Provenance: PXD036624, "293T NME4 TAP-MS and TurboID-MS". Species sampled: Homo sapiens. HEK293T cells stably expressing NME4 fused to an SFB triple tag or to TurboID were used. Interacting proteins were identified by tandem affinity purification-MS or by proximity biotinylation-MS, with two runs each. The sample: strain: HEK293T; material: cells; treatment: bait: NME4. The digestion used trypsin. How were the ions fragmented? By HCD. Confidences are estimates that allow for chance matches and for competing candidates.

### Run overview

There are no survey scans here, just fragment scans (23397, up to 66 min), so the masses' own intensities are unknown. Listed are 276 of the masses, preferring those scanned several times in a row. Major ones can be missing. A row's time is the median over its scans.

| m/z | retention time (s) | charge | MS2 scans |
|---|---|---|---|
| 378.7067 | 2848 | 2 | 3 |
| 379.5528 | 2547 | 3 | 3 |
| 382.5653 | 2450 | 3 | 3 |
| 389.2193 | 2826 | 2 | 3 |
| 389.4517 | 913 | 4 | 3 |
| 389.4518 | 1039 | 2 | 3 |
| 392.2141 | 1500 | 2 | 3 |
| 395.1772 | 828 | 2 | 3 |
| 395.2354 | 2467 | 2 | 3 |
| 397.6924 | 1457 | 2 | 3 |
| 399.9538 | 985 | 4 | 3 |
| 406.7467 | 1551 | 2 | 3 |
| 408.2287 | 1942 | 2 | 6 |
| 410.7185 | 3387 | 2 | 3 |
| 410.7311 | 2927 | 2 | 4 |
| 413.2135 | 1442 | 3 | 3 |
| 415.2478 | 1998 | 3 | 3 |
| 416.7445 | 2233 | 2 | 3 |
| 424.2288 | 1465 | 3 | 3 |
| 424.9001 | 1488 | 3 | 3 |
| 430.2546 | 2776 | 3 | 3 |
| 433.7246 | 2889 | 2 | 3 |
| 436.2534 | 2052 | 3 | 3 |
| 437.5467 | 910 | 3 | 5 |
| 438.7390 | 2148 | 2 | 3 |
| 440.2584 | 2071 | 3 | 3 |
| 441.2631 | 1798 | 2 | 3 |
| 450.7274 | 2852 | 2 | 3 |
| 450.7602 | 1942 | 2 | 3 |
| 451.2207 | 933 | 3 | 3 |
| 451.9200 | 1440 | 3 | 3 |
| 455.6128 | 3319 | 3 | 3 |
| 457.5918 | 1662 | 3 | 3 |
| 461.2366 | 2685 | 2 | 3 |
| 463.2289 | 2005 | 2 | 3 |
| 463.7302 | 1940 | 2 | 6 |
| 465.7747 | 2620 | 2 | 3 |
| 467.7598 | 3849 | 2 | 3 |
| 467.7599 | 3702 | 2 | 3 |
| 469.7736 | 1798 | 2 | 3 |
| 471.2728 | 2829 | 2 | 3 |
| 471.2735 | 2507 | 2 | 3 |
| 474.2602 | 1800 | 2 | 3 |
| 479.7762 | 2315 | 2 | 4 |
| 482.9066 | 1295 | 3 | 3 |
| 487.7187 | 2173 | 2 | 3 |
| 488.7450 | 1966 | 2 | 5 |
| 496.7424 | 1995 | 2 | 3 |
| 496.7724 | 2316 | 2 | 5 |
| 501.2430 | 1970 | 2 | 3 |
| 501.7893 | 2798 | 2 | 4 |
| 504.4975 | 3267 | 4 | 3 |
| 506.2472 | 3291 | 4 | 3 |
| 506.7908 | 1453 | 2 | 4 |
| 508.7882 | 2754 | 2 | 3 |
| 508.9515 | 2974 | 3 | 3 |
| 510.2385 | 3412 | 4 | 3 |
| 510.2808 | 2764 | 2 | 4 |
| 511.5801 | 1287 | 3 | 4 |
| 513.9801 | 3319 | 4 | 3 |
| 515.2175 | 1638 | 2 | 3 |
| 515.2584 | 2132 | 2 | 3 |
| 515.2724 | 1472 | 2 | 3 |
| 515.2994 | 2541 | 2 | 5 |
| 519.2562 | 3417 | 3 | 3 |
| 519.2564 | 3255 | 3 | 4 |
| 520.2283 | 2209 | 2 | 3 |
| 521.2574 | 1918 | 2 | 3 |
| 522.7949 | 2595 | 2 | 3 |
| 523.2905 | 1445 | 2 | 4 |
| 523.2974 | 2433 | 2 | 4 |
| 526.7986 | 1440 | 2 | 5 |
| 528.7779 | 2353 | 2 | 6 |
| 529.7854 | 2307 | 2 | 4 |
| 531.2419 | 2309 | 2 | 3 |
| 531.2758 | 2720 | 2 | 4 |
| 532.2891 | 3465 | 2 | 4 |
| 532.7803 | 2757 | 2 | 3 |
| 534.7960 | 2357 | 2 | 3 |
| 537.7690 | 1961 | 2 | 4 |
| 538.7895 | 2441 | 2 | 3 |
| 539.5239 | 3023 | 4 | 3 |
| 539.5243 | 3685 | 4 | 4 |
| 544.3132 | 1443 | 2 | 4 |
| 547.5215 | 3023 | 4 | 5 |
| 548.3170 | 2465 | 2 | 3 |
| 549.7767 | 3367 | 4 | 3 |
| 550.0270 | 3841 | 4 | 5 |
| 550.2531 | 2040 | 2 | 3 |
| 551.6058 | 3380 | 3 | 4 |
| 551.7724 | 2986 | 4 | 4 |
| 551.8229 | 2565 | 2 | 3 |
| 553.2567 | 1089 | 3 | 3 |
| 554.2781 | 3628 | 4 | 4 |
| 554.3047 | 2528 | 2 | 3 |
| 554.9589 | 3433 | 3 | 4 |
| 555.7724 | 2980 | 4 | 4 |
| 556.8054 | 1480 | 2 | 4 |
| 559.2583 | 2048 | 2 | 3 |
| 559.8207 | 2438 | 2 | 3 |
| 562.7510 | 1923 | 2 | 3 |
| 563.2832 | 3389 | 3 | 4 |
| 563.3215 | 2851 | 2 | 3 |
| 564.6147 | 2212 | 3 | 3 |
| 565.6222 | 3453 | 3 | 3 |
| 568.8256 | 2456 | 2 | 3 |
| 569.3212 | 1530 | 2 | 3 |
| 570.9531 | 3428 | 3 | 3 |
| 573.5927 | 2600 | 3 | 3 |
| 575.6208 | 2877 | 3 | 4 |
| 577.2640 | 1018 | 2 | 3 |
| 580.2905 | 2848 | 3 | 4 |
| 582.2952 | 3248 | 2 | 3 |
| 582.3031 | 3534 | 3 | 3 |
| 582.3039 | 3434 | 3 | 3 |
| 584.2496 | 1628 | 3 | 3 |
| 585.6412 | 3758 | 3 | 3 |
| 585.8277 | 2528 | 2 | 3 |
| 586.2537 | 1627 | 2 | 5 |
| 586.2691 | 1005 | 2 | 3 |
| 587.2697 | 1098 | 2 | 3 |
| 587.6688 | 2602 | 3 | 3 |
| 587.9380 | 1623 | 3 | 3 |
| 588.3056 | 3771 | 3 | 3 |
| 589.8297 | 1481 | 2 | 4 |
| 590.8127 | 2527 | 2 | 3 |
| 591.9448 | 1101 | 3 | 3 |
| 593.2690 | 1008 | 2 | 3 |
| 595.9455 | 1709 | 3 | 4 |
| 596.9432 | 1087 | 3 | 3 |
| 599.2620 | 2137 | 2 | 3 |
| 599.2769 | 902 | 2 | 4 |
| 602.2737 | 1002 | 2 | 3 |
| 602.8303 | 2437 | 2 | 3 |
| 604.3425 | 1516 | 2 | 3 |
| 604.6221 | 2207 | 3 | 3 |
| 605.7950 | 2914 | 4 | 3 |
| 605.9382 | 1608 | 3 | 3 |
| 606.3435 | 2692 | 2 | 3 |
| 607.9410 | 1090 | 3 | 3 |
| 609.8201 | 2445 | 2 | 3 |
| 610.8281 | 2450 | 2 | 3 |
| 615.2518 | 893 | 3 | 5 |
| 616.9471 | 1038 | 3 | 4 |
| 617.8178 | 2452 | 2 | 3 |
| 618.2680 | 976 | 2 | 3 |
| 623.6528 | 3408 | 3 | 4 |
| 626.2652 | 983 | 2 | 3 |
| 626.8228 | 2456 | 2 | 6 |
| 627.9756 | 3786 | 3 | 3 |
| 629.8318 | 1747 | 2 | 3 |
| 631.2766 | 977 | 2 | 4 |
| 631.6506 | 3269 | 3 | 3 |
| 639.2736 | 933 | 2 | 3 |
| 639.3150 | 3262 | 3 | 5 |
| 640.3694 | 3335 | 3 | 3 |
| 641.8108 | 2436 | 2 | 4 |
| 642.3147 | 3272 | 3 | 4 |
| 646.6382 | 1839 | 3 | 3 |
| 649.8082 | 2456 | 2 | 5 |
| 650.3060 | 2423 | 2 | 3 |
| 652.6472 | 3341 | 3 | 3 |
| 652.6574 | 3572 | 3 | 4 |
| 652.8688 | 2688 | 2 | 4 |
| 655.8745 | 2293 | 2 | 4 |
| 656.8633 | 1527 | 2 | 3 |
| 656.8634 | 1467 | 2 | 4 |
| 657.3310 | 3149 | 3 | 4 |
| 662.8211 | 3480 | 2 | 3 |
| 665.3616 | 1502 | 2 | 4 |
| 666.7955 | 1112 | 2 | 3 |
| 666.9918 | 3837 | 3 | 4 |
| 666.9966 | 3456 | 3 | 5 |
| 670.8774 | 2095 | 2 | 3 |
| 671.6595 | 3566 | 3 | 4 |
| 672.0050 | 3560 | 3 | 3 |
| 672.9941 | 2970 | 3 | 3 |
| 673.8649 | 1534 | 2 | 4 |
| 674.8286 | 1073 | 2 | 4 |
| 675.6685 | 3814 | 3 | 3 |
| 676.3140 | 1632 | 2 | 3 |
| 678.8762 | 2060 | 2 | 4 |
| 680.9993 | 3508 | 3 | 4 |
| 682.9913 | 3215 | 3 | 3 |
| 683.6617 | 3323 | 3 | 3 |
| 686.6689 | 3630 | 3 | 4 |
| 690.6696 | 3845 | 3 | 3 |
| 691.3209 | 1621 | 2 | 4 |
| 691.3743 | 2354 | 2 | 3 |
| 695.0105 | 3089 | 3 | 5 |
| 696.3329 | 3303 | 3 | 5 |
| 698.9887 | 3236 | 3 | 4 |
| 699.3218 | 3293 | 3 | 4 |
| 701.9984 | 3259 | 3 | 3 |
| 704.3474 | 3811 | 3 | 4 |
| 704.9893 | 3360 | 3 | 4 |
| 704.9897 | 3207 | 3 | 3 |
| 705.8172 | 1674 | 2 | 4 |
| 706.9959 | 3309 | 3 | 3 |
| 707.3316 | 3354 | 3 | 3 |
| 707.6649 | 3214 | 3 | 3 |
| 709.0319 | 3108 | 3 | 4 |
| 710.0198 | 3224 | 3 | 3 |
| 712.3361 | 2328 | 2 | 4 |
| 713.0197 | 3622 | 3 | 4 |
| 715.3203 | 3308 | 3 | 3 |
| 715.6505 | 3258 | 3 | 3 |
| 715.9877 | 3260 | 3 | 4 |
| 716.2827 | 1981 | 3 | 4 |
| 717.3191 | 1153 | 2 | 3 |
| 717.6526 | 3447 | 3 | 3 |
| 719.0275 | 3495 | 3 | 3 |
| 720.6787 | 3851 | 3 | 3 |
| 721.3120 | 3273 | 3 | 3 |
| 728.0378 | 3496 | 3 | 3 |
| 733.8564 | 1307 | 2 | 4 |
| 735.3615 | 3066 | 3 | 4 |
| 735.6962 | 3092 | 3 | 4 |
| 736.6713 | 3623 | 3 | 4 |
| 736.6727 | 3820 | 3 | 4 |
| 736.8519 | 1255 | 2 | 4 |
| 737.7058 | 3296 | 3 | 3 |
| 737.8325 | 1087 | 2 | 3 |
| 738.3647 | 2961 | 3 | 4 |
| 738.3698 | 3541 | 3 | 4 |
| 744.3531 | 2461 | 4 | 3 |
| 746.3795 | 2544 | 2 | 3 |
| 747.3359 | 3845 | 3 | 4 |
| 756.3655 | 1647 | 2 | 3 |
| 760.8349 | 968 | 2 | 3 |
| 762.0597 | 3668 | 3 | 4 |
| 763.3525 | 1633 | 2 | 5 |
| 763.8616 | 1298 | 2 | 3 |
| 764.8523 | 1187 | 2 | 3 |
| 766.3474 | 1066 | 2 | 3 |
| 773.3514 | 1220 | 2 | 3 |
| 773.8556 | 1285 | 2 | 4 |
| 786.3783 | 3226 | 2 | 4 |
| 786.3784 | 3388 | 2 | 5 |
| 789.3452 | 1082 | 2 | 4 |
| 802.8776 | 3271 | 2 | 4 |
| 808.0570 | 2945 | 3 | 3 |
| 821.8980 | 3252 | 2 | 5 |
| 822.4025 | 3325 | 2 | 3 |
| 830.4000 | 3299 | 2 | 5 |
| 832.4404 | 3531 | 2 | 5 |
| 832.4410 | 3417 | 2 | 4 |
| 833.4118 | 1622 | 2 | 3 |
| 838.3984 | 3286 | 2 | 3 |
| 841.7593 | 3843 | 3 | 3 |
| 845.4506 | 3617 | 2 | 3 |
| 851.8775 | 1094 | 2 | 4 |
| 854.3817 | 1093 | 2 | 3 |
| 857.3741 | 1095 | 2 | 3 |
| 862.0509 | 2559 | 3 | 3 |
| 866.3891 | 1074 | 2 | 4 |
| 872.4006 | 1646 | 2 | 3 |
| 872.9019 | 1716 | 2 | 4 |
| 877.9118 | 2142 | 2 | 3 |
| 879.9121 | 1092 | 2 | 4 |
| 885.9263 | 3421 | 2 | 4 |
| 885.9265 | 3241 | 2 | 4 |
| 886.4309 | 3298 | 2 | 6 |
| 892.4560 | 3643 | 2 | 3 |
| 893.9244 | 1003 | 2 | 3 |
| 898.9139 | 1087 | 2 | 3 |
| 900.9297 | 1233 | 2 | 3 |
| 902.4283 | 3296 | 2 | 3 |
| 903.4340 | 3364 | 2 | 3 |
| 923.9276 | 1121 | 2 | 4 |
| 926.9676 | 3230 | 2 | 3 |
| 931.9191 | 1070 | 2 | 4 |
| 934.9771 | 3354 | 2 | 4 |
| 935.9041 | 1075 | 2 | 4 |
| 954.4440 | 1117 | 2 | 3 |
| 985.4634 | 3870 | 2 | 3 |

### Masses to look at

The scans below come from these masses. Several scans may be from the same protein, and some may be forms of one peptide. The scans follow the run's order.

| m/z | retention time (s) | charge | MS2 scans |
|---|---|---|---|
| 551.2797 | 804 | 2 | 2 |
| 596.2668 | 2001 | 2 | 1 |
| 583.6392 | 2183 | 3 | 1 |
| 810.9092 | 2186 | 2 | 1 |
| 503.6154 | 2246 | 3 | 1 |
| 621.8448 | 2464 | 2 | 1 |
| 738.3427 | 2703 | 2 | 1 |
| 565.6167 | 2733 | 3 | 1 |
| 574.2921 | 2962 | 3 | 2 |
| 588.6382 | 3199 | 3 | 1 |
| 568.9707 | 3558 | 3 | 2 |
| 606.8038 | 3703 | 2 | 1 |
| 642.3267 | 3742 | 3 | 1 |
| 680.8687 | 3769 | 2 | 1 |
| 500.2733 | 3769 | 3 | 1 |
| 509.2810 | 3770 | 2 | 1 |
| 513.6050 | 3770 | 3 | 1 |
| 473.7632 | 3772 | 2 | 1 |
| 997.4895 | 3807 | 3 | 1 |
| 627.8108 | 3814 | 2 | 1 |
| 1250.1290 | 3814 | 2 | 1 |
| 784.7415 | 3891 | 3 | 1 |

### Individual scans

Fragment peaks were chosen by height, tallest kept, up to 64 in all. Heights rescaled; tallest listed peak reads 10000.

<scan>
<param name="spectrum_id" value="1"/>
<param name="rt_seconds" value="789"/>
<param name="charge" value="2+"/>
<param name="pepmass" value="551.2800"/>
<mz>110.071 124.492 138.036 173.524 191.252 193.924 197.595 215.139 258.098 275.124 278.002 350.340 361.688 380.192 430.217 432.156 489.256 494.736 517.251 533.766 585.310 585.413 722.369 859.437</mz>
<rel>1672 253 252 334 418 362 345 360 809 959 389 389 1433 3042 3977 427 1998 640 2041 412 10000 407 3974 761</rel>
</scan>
Likeliest peptide: unassigned

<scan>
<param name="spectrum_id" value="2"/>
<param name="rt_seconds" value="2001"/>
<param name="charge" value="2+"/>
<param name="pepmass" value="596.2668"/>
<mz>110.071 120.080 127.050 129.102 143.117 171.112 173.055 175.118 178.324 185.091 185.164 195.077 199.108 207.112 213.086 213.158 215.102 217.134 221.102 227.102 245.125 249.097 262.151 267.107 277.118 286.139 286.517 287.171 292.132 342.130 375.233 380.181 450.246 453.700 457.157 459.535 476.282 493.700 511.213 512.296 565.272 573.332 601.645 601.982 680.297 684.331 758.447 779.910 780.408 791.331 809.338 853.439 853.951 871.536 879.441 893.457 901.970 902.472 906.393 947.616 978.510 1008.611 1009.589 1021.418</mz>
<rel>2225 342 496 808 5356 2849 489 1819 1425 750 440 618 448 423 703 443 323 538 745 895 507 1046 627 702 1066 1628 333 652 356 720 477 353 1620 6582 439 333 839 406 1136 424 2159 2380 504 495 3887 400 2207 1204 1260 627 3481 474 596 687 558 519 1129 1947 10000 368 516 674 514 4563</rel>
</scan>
Likeliest peptide: AVDPEDDFQR
Posterior probability: 99%
Other possibilities: -
Labelled peaks:
120.080: imm(F)
143.117: a2
171.112: b2
175.118: y1
185.091: internal DP-CO
199.108: internal PE-CO
213.086: internal DP
215.102: internal VD
227.102: internal PE
286.139: b3
342.130: internal DPE
450.246: y3
453.700: y7++
457.157: internal DPED
511.213: y8++
565.272: y4
680.297: y5
791.331: y6-H2O
809.338: y6
906.393: y7
1021.418: y8

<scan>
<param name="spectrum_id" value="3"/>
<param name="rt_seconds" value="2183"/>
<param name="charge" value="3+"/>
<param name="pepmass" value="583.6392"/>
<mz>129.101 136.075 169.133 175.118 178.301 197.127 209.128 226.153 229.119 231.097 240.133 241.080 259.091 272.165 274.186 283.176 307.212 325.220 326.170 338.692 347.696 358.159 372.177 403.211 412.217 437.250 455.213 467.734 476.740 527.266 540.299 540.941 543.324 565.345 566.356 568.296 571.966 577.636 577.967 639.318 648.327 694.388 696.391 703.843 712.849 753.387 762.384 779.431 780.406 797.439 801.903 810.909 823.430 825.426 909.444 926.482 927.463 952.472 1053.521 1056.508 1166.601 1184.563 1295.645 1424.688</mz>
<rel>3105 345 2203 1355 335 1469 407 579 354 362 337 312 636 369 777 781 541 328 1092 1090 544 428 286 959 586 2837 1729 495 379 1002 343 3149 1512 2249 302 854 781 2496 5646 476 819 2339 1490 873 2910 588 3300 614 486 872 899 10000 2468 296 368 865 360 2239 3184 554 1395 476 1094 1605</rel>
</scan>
Likeliest peptide: KPVEELTEEEKYVR
Posterior probability: 99%
Other possibilities: -
Labelled peaks:
136.075: imm(Y)
169.133: internal PV-CO
175.118: y1
197.127: internal PV
209.128: b2-NH3
226.153: b2
229.119: internal VE
231.097: internal TE
241.080: internal EE-H2O
259.091: internal EE
274.186: y2
283.176: y4++
307.212: b3-H2O
325.220: b3
326.170: internal PVE
338.692: y5-H2O++
347.696: y5++
358.159: internal VEE
372.177: internal EEL
403.211: y6-H2O++
412.217: y6++
437.250: y3
455.213: internal PVEE
467.734: y7-H2O++
476.740: y7++
527.266: y8++
540.941: y13+++
565.345: y4
568.296: internal PVEEL
577.636: parent-H2O+++
577.967: parent-NH3+++
639.318: y10-H2O++
648.327: y10++
694.388: y5
696.391: b6
703.843: y11-H2O++
712.849: y11++
762.384: y12++
779.431: b7-H2O
780.406: b7-NH3
797.439: b7
801.903: y13-H2O++
810.909: y13++
823.430: y6
926.482: b8
952.472: y7
1053.521: y8
1166.601: y9
1184.563: b10
1295.645: y10
1424.688: y11

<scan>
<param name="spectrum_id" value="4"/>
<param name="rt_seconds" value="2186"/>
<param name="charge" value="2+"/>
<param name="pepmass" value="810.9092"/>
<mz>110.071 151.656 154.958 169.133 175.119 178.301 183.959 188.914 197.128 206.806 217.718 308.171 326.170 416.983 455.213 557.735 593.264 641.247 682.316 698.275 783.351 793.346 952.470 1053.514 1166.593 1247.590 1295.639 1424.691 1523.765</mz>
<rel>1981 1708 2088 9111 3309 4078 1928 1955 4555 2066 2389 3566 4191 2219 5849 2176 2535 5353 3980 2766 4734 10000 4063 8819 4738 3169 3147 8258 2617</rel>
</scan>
Against scan 3, this peptide measures about 128.09 Da lighter. Shared peaks include that scan's y1, y7, y8, y9, y10 and y11. Moved by the same mass: that scan's b3 to 197.128 (b2 here).
Likeliest peptide: PVEELTEEEKYVR
Posterior probability: 99%
Other possibilities: -
Labelled peaks:
169.133: a2
175.119: y1
197.128: b2
326.170: b3
455.213: b4
952.470: y7
1053.514: y8
1166.593: y9
1295.639: y10
1424.691: y11
1523.765: y12

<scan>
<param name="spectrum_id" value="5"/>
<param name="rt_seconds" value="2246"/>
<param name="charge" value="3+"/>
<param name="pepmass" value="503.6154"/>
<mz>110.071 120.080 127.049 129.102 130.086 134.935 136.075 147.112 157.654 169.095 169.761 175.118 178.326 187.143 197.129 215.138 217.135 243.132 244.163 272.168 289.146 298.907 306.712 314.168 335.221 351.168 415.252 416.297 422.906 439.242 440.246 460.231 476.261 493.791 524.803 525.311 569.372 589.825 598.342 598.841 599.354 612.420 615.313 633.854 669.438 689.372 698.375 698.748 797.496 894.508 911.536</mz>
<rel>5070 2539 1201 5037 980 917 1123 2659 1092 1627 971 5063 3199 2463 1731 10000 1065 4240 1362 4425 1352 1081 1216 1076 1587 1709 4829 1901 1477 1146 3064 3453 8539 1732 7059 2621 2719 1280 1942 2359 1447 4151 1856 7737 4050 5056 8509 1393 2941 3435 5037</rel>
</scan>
Likeliest peptide: LEAFHNQGPVIKR
Posterior probability: 99%
Other possibilities: -
Labelled peaks:
110.071: imm(H)
120.080: imm(F)
175.118: y1
197.129: internal PV
215.138: a2
243.132: b2
306.712: y5++
314.168: b3
335.221: y6++
416.297: y3
422.906: y11+++
524.803: y9++
589.825: y10-NH3++
598.342: y10++
598.841: y10++ isotope
612.420: y5
633.854: y11++
669.438: y6
689.372: y12-H2O++
698.375: y12++
797.496: y7
894.508: y8-NH3
911.536: y8

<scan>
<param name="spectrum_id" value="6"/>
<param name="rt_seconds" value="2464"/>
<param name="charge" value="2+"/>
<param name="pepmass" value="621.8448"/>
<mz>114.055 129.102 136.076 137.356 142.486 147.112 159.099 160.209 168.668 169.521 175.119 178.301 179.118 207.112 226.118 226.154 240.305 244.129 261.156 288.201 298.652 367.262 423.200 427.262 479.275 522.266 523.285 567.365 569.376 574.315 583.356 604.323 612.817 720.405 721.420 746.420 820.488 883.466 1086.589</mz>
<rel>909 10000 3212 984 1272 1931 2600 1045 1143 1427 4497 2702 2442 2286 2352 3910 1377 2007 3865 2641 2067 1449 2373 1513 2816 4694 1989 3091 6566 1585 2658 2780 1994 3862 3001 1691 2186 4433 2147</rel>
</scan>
Likeliest peptide: GVEHVVVYVNK
Posterior probability: 99%
Other possibilities: -
Labelled peaks:
129.102: a2
136.076: imm(Y)
147.112: y1
244.129: y2-NH3
261.156: y2
423.200: b4
479.275: y8++
522.266: b5
523.285: y4
720.405: b7
721.420: y6
820.488: y7
883.466: b8
1086.589: y9

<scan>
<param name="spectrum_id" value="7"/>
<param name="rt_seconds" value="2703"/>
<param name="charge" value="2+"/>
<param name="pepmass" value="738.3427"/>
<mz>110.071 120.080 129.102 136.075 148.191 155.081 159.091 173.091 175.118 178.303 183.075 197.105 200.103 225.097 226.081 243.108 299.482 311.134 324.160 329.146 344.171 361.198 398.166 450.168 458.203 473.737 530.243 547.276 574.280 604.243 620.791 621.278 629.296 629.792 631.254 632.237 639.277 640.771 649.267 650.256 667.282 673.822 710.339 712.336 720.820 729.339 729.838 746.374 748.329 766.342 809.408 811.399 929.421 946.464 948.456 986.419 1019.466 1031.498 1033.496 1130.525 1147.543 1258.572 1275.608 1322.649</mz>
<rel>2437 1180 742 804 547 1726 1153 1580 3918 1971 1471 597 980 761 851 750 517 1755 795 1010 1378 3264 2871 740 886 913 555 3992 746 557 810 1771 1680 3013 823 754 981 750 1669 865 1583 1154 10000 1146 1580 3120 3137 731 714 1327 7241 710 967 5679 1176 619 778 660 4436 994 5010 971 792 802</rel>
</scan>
Likeliest peptide: EAQNSHVYWWR
Posterior probability: 99%
Other possibilities: -
Labelled peaks:
110.071: imm(H)
136.075: imm(Y)
159.091: imm(W)
173.091: a2
175.118: y1
183.075: b2-H2O
197.105: internal SH-CO
200.103: internal AQ
225.097: internal SH
243.108: internal QN
311.134: b3-H2O
329.146: b3
344.171: y2-NH3
361.198: y2
473.737: y6++
530.243: y3-NH3
547.276: y3
574.280: y8++
629.296: y9-H2O++
629.792: y9-NH3++
649.267: b6-H2O
650.256: b6-NH3
667.282: b6
673.822: y10++
710.339: y4
729.339: parent-H2O++
729.838: parent-NH3++
748.329: b7-H2O
766.342: b7
809.408: y5
929.421: b8
946.464: y6
1033.496: y7
1130.525: y8-NH3
1147.543: y8
1258.572: y9-NH3
1275.608: y9

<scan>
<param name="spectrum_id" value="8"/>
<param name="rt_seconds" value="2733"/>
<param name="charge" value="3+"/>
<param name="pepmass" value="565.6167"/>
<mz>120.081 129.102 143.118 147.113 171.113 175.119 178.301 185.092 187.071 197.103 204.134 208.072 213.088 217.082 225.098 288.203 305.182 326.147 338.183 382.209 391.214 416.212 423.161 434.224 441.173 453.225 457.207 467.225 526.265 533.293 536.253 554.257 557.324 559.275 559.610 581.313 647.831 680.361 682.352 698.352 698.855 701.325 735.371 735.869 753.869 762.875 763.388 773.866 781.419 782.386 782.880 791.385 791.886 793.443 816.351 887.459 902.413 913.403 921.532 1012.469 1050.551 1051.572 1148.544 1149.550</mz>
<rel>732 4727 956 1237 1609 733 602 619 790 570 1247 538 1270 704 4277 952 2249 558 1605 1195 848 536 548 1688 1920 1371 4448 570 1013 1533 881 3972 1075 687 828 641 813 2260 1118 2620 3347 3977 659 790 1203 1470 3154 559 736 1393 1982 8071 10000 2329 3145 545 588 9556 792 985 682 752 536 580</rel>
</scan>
Likeliest peptide: LGETDEEKLFVETGK
Posterior probability: 90%
Other possibilities: -
Labelled peaks:
120.081: imm(F)
129.102: y1-H2O
143.118: a2
147.113: y1
171.113: b2
204.134: y2
305.182: y3
416.212: y4-H2O
434.224: y4
533.293: y5
581.313: y10-H2O++
647.831: y11++
680.361: y6
698.352: y12++
698.855: y12++ isotope
753.869: y13-H2O++
762.875: y13++
782.386: y14-H2O++
782.880: y14-NH3++
791.385: y14++
791.886: y14++ isotope
793.443: y7
902.413: b8
921.532: y8

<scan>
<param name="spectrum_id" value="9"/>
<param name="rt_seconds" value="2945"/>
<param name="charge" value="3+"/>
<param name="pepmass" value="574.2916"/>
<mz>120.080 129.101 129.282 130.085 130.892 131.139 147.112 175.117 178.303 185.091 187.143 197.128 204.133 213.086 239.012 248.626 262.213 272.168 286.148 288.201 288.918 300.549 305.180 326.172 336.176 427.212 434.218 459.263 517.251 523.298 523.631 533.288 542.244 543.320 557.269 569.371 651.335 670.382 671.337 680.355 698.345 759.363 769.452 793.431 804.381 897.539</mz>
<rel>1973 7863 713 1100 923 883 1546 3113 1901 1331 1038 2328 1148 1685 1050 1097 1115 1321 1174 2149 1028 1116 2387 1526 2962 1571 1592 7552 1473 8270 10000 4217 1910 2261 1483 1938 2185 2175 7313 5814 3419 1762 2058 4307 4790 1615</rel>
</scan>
Compared with scan 8, the neutral mass is about 26.02 Da heavier. Recurring here: that scan's y1, y2, y3, y4, y5, y6, y7 and y12++.
Likeliest peptide: [Delta:H(2)C(2)]-LGETDEEKLFVETGK
Posterior probability: 85%
Other possibilities: another sequence or form - 15%
Labelled peaks:
120.080: imm(F)
129.101: y1-H2O
130.085: y1-NH3
147.112: y1
197.128: b2
204.133: y2
305.180: y3
326.172: b3
427.212: b4
434.218: y4
533.288: y5
542.244: b5
680.355: y6
698.345: y12++
759.363: b13++
793.431: y7

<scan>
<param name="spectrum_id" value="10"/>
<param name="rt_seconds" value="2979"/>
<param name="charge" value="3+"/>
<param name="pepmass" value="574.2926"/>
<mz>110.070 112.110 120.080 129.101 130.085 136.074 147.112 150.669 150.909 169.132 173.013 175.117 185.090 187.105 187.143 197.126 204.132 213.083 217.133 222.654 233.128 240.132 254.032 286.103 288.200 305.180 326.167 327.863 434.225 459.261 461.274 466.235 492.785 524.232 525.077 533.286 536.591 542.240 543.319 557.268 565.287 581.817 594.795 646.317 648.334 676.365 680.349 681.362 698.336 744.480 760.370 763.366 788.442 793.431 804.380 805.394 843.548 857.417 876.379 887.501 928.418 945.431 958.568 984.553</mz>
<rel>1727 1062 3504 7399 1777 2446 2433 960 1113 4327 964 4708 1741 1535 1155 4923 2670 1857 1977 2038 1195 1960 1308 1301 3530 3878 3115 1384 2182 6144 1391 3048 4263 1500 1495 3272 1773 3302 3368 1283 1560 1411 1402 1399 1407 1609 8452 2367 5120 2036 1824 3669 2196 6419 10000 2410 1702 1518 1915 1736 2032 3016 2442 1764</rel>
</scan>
The same precursor as scan 9. Shared peaks include that scan's y1, y2, y3, y4, y5, y6, y7 and y12++.
Likeliest peptide: [Delta:H(2)C(2)]-LGETDEEKLFVETGK
Posterior probability: 80%
Other possibilities: another sequence or form - 20%
Labelled peaks:
112.110: a1
120.080: imm(F)
129.101: y1-H2O
130.085: y1-NH3
147.112: y1
169.132: a2
187.105: y2-NH3
197.126: b2
204.132: y2
305.180: y3
326.167: b3
434.225: y4
461.274: y8++
524.232: b5-H2O
533.286: y5
542.240: b5
594.795: b10++
680.349: y6
698.336: y12++
793.431: y7
928.418: b8

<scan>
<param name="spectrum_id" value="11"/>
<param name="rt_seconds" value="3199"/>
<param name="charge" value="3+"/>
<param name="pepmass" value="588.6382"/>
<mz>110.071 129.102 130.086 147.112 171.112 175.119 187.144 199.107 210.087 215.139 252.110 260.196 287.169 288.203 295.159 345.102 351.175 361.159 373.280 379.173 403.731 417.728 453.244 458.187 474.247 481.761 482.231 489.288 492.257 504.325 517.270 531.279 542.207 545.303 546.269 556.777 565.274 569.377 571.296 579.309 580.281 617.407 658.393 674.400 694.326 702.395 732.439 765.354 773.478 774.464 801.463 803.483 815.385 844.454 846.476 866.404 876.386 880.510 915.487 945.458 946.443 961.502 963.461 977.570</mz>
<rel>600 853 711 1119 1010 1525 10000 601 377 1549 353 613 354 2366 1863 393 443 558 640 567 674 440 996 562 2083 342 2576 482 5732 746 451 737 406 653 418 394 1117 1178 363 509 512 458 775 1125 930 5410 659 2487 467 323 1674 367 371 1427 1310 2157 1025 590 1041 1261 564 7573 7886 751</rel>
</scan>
Likeliest peptide: [Delta:H(2)C(2)]-HGGTIPIVPTAEFQDR
Posterior probability: 80%
Other possibilities: another sequence or form - 20%
Labelled peaks:
110.071: imm(H)
171.112: internal PT-CO
175.119: y1
187.144: internal TI-CO
199.107: internal PT
215.139: internal TI
295.159: b6++
361.159: b4-H2O
379.173: b4
474.247: b5-H2O
482.231: y8++
492.257: b5
565.274: y4
571.296: b6-H2O
674.400: a7
702.395: b7
765.354: y6
801.463: b8
866.404: y7
880.510: b9-H2O
963.461: y8

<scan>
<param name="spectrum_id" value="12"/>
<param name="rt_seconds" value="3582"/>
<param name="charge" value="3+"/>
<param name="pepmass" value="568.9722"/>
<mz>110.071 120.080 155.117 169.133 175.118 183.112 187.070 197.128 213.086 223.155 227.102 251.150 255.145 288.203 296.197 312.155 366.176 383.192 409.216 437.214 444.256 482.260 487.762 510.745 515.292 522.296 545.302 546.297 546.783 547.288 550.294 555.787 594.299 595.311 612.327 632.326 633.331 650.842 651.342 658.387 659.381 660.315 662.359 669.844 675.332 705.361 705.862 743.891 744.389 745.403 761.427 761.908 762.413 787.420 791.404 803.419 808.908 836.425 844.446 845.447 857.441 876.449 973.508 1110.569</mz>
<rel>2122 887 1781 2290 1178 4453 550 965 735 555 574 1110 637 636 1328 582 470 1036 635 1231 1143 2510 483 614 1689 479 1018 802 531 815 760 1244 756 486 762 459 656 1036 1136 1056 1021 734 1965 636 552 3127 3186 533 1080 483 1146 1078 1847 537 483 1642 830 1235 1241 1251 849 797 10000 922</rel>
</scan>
Likeliest peptide: [Delta:H(2)C(2)]-VGLADLHPDVFATAPR
Posterior probability: 70%
Other possibilities: another sequence or form - 30%
Labelled peaks:
110.071: imm(H)
120.080: imm(F)
155.117: a2
175.118: y1
183.112: b2
187.070: internal AD
213.086: internal PD
223.155: internal LH-CO
251.150: internal LH
255.145: y2-NH3
296.197: b3
312.155: internal PDV
366.176: internal DLH
437.214: internal ADLH
444.256: y4
482.260: b5
515.292: y5
546.783: y10-H2O++
555.787: y10++
612.327: y11++
662.359: y6
669.844: y12++
705.361: y13++
705.862: y13++ isotope
761.427: y7
761.908: y14++
762.413: y14++ isotope
876.449: y8
973.508: y9
1110.569: y10

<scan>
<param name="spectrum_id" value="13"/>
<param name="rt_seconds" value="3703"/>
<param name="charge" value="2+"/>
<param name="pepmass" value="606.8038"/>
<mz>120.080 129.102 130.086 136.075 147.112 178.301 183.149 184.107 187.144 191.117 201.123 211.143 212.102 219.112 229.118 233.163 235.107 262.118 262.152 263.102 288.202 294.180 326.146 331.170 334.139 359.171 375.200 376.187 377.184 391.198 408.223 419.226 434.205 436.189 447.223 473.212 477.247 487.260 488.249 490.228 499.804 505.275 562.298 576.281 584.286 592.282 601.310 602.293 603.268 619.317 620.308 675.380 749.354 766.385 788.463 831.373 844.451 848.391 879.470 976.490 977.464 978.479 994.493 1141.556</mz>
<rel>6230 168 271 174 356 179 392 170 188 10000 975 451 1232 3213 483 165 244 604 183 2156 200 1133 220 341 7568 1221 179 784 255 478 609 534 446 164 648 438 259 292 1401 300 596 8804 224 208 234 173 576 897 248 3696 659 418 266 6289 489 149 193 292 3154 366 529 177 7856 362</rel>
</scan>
Likeliest peptide: AFDLFNPNFK
Posterior probability: 99%
Other possibilities: -
Labelled peaks:
120.080: imm(F)
129.102: y1-H2O
130.086: y1-NH3
147.112: y1
184.107: internal NP-CO
191.117: a2
201.123: internal DL-CO
212.102: internal NP
219.112: b2
229.118: internal DL
235.107: internal FD-CO
262.118: internal FN
263.102: internal FD
294.180: y2
326.146: internal NPN
334.139: b3
359.171: internal FNP
375.200: internal LFN
376.187: internal FDL
391.198: y3-NH3
408.223: y3
419.226: a4
447.223: b4
473.212: internal FNPN
488.249: y4-NH3
490.228: internal DLFN
505.275: y4
576.281: b5-H2O
602.293: y5-NH3
619.317: y5
749.354: y6-NH3
766.385: y6
879.470: y7
976.490: y8-H2O
977.464: y8-NH3
994.493: y8
1141.556: y9

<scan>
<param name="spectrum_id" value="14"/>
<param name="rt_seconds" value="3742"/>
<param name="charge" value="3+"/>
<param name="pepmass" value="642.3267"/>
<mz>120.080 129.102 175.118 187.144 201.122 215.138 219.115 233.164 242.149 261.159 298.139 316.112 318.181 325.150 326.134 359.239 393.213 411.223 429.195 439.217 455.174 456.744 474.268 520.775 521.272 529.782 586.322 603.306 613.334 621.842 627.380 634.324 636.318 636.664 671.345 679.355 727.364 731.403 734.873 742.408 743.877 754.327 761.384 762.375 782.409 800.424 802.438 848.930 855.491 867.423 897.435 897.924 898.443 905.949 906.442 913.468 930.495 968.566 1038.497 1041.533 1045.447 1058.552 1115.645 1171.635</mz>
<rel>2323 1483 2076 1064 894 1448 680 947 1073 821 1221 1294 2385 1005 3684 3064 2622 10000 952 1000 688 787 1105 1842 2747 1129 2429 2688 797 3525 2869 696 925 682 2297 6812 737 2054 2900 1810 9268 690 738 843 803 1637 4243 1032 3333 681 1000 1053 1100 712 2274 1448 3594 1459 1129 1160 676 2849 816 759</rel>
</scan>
Likeliest peptide: LN[Ammonia-loss]DLEDALQQAKEDLAR
Posterior probability: 75%
Other possibilities: another sequence or form - 25%
Labelled peaks:
175.118: y1
242.149: internal LQ
298.139: a3
316.112: internal EDA
326.134: b3
359.239: y3
393.213: y7-NH3++
411.223: a4
429.195: internal LEDA
439.217: b4
455.174: internal N[Ammonia-loss]DLE
456.744: y8-H2O++
474.268: y4
520.775: y9-H2O++
521.272: y9-NH3++
529.782: y9++
586.322: y10++
603.306: y5
613.334: y11-NH3++
621.842: y11++
636.318: parent-H2O+++
679.355: y12++
731.403: y6
734.873: y13-H2O++
743.877: y13++
754.327: b7
800.424: y14++
802.438: y7
848.930: y15-H2O++
897.435: y16-H2O++
897.924: y16-NH3++
906.442: y16++
913.468: y8-NH3
930.495: y8
1041.533: y9-NH3
1058.552: y9
1171.635: y10

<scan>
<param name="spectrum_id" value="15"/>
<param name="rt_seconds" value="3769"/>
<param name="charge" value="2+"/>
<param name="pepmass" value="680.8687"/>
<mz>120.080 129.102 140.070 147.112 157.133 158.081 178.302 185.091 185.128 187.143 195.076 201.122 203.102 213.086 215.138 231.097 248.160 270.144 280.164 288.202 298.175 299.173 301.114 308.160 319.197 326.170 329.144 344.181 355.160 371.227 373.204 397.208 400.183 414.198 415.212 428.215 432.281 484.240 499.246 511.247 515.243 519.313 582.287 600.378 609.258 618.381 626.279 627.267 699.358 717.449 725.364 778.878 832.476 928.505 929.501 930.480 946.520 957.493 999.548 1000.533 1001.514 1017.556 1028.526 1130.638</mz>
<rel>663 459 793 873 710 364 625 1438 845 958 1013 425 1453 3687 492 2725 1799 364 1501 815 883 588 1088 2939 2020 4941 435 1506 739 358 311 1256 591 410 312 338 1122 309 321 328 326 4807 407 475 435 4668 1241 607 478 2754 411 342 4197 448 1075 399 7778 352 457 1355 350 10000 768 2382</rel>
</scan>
Likeliest peptide: ETIANDVVSLATK
Posterior probability: 99%
Other possibilities: -
Labelled peaks:
129.102: y1-H2O
147.112: y1
157.133: internal IA-CO
185.128: internal IA
187.143: internal TI-CO
201.122: internal SL
203.102: a2
213.086: b2-H2O
215.138: internal TI
231.097: b2
248.160: y2
299.173: internal IAN
301.114: internal AND
319.197: y3
326.170: b3-H2O
329.144: internal NDV
344.181: b3
371.227: internal VSLA
397.208: b4-H2O
400.183: internal ANDV
414.198: internal IAND
428.215: internal NDVV
432.281: y4
511.247: b5-H2O
519.313: y5
618.381: y6
626.279: b6-H2O
717.449: y7
832.476: y8
928.505: y9-H2O
929.501: y9-NH3
946.520: y9
999.548: y10-H2O
1000.533: y10-NH3
1017.556: y10
1130.638: y11

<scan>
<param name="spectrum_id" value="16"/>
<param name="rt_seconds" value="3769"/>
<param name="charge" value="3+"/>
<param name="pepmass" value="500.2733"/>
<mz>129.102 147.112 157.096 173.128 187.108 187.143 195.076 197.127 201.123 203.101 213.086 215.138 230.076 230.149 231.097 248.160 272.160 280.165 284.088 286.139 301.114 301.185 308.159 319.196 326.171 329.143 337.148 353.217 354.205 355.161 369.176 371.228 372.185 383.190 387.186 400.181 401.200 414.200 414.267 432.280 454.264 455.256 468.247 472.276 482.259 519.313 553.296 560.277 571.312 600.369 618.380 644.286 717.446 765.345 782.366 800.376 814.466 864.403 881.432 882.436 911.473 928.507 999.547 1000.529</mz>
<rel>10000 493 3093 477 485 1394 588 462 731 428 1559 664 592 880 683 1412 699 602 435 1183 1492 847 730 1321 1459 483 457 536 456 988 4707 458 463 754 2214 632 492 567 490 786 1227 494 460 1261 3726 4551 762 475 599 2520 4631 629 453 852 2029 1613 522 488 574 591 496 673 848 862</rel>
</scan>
Likeliest peptide: not identified

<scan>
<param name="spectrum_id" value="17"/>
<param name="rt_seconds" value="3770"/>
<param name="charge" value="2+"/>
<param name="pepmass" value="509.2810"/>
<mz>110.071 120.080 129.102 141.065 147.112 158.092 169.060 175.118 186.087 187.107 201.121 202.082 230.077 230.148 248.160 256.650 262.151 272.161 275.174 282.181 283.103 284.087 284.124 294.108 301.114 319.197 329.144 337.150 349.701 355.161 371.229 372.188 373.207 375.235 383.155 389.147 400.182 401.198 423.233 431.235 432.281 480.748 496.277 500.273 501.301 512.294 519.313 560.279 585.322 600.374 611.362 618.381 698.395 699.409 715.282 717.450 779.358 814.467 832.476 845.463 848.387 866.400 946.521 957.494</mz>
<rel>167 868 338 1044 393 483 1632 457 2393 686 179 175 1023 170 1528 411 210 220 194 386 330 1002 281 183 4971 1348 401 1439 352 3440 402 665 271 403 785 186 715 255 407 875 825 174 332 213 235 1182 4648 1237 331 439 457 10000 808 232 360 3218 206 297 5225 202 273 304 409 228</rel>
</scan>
Compared with scan 15, the neutral mass is about 343.18 Da lighter. Shared peaks include scan 15's y2, y3, y4, y5, y6, y7, y8 and y9.
Likeliest peptide: ANDVVSLATK
Posterior probability: 99%
Other possibilities: -
Labelled peaks:
129.102: y1-H2O
147.112: y1
158.092: a2
169.060: b2-NH3
186.087: b2
187.107: internal VS
201.121: internal SL
202.082: internal ND-CO
230.077: internal ND
230.148: y2-H2O
248.160: y2
272.161: internal SLA
283.103: b3-H2O
284.087: b3-NH3
301.114: b3
319.197: y3
329.144: internal NDV
371.229: internal VSLA
372.188: a4
373.207: internal SLAT
383.155: b4-NH3
400.182: b4
432.281: y4
500.273: parent-H2O++
501.301: y5-H2O
519.313: y5
600.374: y6-H2O
618.381: y6
717.450: y7
814.467: y8-H2O
832.476: y8
946.521: y9

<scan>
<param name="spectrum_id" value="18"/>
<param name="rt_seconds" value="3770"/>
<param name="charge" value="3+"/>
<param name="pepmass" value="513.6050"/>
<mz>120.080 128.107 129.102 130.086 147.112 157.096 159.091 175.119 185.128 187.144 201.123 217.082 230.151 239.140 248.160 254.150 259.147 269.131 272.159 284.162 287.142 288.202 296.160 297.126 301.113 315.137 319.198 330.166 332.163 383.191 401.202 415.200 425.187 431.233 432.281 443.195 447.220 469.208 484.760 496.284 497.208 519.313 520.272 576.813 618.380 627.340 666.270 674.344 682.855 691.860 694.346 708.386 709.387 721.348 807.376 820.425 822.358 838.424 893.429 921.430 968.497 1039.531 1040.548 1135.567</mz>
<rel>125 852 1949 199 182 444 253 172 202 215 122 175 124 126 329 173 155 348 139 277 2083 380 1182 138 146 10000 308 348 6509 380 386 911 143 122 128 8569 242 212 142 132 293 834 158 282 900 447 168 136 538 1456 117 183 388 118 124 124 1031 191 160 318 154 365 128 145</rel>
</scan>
Against scan 15, the neutral mass is about 178.07 Da heavier. Recurring here: scan 15's y1, y2, y3, y4, y5 and y6.
Likeliest peptide: GVETIANDVVSLATK and a sodium ion in place of a proton (+21.982 Da), position not fixed by the fragments
Posterior probability: 90%
Other possibilities: -
Labelled peaks:
129.102: a2
130.086: y1-NH3
147.112: y1
157.096: b2
230.151: y2-H2O
248.160: y2
254.150: internal SLA-H2O
272.159: internal SLA
319.198: y3
330.166: internal VET
432.281: y4
484.760: y9++
519.313: y5
520.272: y10++
576.813: y11++
618.380: y6
627.340: y12++
682.855: y13-H2O++
691.860: y13++
822.358: b8
893.429: a9
921.430: b9
968.497: y9
1039.531: y10

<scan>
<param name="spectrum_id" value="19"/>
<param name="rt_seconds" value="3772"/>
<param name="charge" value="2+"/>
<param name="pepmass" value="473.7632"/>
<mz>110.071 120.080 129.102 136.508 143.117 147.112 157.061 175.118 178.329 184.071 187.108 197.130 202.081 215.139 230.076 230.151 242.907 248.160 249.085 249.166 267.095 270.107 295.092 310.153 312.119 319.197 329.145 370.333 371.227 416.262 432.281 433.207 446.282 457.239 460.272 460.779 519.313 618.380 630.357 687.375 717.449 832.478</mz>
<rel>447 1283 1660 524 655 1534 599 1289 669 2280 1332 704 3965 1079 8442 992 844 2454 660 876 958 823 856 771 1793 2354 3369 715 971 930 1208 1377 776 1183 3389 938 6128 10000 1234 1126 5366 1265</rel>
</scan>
Compared with scan 17, this peptide measures about 71.04 Da lighter. Shared peaks include that scan's y1, y2, y3, y4, y5, y6, y7 and y8. Moved by the same mass: that scan's b3 to 230.076 (b2 here), b4 to 329.145 (b3 here).
Likeliest peptide: NDVVSLATK
Posterior probability: 99%
Other possibilities: -
Labelled peaks:
129.102: y1-H2O
147.112: y1
187.108: internal VS
202.081: a2
230.076: b2
230.151: y2-H2O
248.160: y2
312.119: b3-NH3
319.197: y3
329.145: b3
371.227: internal VSLA
432.281: y4
519.313: y5
618.380: y6
717.449: y7
832.478: y8

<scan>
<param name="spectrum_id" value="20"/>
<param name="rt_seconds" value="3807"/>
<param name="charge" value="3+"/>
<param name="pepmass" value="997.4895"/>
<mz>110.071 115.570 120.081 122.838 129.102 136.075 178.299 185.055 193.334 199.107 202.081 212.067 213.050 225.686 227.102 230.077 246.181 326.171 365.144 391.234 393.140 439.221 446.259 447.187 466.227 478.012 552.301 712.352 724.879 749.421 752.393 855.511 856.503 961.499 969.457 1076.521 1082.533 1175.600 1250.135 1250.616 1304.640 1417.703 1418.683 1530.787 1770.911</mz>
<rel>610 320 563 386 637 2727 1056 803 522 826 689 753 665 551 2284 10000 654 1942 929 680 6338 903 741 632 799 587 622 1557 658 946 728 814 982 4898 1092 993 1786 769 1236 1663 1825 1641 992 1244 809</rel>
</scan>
Likeliest peptide: DNYVPEVSALDQEIIEVDPDTKEMLK
Posterior probability: 90%
Other possibilities: -
Labelled peaks:
129.102: y1-H2O
136.075: imm(Y)
199.107: internal PE-CO
202.081: a2
212.067: b2-H2O
213.050: b2-NH3
227.102: internal PE
230.077: b2
326.171: internal VPE
365.144: a3
391.234: y3
393.140: b3
749.421: y6
961.499: y8
1076.521: y9
1175.600: y10
1250.135: y22++
1304.640: y11
1417.703: y12
1530.787: y13
1770.911: y15-NH3

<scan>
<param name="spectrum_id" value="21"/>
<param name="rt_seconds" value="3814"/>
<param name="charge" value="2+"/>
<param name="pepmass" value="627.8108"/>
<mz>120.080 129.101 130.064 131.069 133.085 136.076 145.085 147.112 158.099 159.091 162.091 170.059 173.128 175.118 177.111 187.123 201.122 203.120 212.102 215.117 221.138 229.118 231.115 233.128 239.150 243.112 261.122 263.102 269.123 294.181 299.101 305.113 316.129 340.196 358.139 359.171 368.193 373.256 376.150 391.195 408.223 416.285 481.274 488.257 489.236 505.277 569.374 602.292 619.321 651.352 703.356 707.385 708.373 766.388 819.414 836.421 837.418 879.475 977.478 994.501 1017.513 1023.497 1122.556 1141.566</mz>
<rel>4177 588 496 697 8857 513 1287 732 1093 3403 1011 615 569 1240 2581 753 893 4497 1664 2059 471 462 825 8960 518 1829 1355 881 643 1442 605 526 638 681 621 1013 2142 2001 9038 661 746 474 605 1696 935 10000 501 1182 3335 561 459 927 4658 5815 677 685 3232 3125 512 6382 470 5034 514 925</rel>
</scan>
Against scan 13, this peptide measures about 42.01 Da heavier. Shared peaks include scan 13's y2, y3, y4, y5, y6, y7, y8 and y9. Shifted by that mass: that scan's b2 to 261.122, b3 to 376.150, b4 to 489.236.
Likeliest peptide: [Acetyl]-AFDLFNPNFK
Posterior probability: 85%
Other possibilities: another sequence or form - 15%
Labelled peaks:
120.080: imm(F)
129.101: y1-H2O
147.112: y1
201.122: internal DL-CO
212.102: internal NP
229.118: internal DL
233.128: a2
243.112: b2-H2O
261.122: b2
263.102: internal FD
294.181: y2
358.139: b3-H2O
359.171: internal FNP
376.150: b3
391.195: y3-NH3
408.223: y3
488.257: y4-NH3
489.236: b4
505.277: y4
602.292: y5-NH3
619.321: y5
766.388: y6
879.475: y7
977.478: y8-NH3
994.501: y8
1141.566: y9

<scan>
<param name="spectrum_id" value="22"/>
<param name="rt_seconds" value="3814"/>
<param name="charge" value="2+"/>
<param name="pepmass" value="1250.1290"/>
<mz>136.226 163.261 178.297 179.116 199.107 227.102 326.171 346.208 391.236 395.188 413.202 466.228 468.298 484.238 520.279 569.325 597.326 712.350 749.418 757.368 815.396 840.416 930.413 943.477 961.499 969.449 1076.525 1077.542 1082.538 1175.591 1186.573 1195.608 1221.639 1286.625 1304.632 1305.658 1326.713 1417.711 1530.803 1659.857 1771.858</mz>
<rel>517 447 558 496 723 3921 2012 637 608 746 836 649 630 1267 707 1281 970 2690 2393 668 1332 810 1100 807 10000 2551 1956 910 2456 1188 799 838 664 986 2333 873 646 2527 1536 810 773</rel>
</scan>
Against scan 20, the neutral mass is about 491.20 Da lighter. Shared peaks include scan 20's y3, y6, y8, y9, y10, y11, y12 and y13.
Likeliest peptide: PEVSALDQEIIEVDPDTKEMLK
Posterior probability: 99%
Other possibilities: -
Labelled peaks:
199.107: a2
227.102: b2
326.171: b3
391.236: y3
395.188: b4-H2O
413.202: b4
466.228: b5-H2O
484.238: b5
520.279: y4
569.325: a6
597.326: b6
712.350: b7
749.418: y6
840.416: b8
943.477: y8-H2O
961.499: y8
969.449: b9
1076.525: y9
1082.538: b10
1175.591: y10
1195.608: b11
1286.625: y11-H2O
1304.632: y11
1417.711: y12
1530.803: y13
1659.857: y14

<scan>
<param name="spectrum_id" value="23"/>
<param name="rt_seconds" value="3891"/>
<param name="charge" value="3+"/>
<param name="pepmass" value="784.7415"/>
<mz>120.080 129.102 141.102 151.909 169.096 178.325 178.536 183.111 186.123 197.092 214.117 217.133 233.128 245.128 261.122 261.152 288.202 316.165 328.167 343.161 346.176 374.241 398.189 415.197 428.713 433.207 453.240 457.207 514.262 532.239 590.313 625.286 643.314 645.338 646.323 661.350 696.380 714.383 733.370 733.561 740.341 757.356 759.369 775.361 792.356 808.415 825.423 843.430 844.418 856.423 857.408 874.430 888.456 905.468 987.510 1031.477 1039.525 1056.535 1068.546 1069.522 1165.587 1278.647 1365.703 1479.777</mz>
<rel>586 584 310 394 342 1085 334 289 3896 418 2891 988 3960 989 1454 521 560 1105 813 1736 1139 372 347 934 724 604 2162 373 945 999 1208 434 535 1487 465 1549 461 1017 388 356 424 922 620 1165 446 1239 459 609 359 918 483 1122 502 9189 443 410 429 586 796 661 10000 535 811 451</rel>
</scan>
Likeliest peptide: NVEPFTSVLSLPYPFASEINK
Posterior probability: 99%
Other possibilities: -
Labelled peaks:
120.080: imm(F)
129.102: y1-H2O
186.123: a2
197.092: b2-NH3
214.117: b2
217.133: internal PF-CO
233.128: internal PY-CO
245.128: internal PF
261.122: internal PY
261.152: y2
316.165: internal PFA
328.167: internal PFT-H2O
343.161: b3
346.176: internal PFT
374.241: y3
433.207: internal PFTS
453.240: y8++
532.239: internal PFASE
590.313: y5
661.350: y6
757.356: b7-H2O
775.361: b7
808.415: y7
856.423: b8-H2O
857.408: b8-NH3
874.430: b8
888.456: y8-NH3
905.468: y8
987.510: b9
1056.535: b10-H2O
1068.546: y9
1165.587: y10
1365.703: y12

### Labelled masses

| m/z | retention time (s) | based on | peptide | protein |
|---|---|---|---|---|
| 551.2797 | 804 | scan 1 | unknown | - |
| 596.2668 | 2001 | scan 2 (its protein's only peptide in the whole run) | AVDPEDDFQR | EBNA1BP2 (rests on one peptide) |
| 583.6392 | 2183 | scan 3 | KPVEELTEEEKYVR | MRPS7 |
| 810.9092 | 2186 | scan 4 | PVEELTEEEKYVR | MRPS7 |
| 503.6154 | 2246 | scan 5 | LEAFHNQGPVIKR | MRPS7 |
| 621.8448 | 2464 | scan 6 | GVEHVVVYVNK | TUFM |
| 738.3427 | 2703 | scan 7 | EAQNSHVYWWR | POLDIP2 |
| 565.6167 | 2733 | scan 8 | LGETDEEKLFVETGK | MRPS23 |
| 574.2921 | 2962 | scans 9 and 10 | [Delta:H(2)C(2)]-LGETDEEKLFVETGK | MRPS23 |
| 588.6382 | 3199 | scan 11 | [Delta:H(2)C(2)]-HGGTIPIVPTAEFQDR (uncertain) | GLUD1, if the peptide is right |
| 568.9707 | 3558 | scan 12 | [Delta:H(2)C(2)]-VGLADLHPDVFATAPR (uncertain) | MRPL4, if the peptide is right |
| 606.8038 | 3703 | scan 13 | AFDLFNPNFK | MRPS23 |
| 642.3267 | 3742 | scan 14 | LN[Ammonia-loss]DLEDALQQAKEDLAR (uncertain) | KRT1 (or a close relative), a contaminant, if the peptide is right |
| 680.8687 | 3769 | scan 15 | ETIANDVVSLATK | DLAT |
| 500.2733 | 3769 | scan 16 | unknown | - |
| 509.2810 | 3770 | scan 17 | ANDVVSLATK | DLAT |
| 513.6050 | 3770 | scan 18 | GVETIANDVVSLATK, carrying a sodium ion in place of a proton (+21.982 Da) at an undetermined site | DLAT |
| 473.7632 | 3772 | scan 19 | NDVVSLATK | DLAT |
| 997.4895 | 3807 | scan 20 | DNYVPEVSALDQEIIEVDPDTKEMLK | RPS17 |
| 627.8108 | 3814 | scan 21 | [Acetyl]-AFDLFNPNFK | MRPS23 |
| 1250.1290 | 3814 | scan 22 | PEVSALDQEIIEVDPDTKEMLK | RPS17 |
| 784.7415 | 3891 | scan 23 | NVEPFTSVLSLPYPFASEINK | MRPL1 |

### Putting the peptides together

- Scans 3, 4 and 5: 3 peptides of Small ribosomal subunit protein uS7m (MRPS7, Q9Y2R9). These scans cover residues 53-66 and 210-222 of its 242 residues.
- Scans 8, 9, 13 and 21: 2 peptides of Small ribosomal subunit protein mS23 (MRPS23, Q9Y3D9). These scans cover residues 84-93 and 109-123 of its 190 residues. Scan 10 may belong here too.
- Scans 15, 17, 18 and 19: 4 peptides of Dihydrolipoyllysine-residue acetyltransferase component of pyruvate dehydrogenase complex, mitochondrial (DLAT, P10515). These scans cover residues 533-547 of its 647 residues.
- Scans 20 and 22: 2 peptides of Small ribosomal subunit protein eS17 (RPS17, P08708). These scans cover residues 82-107 of its 135 residues.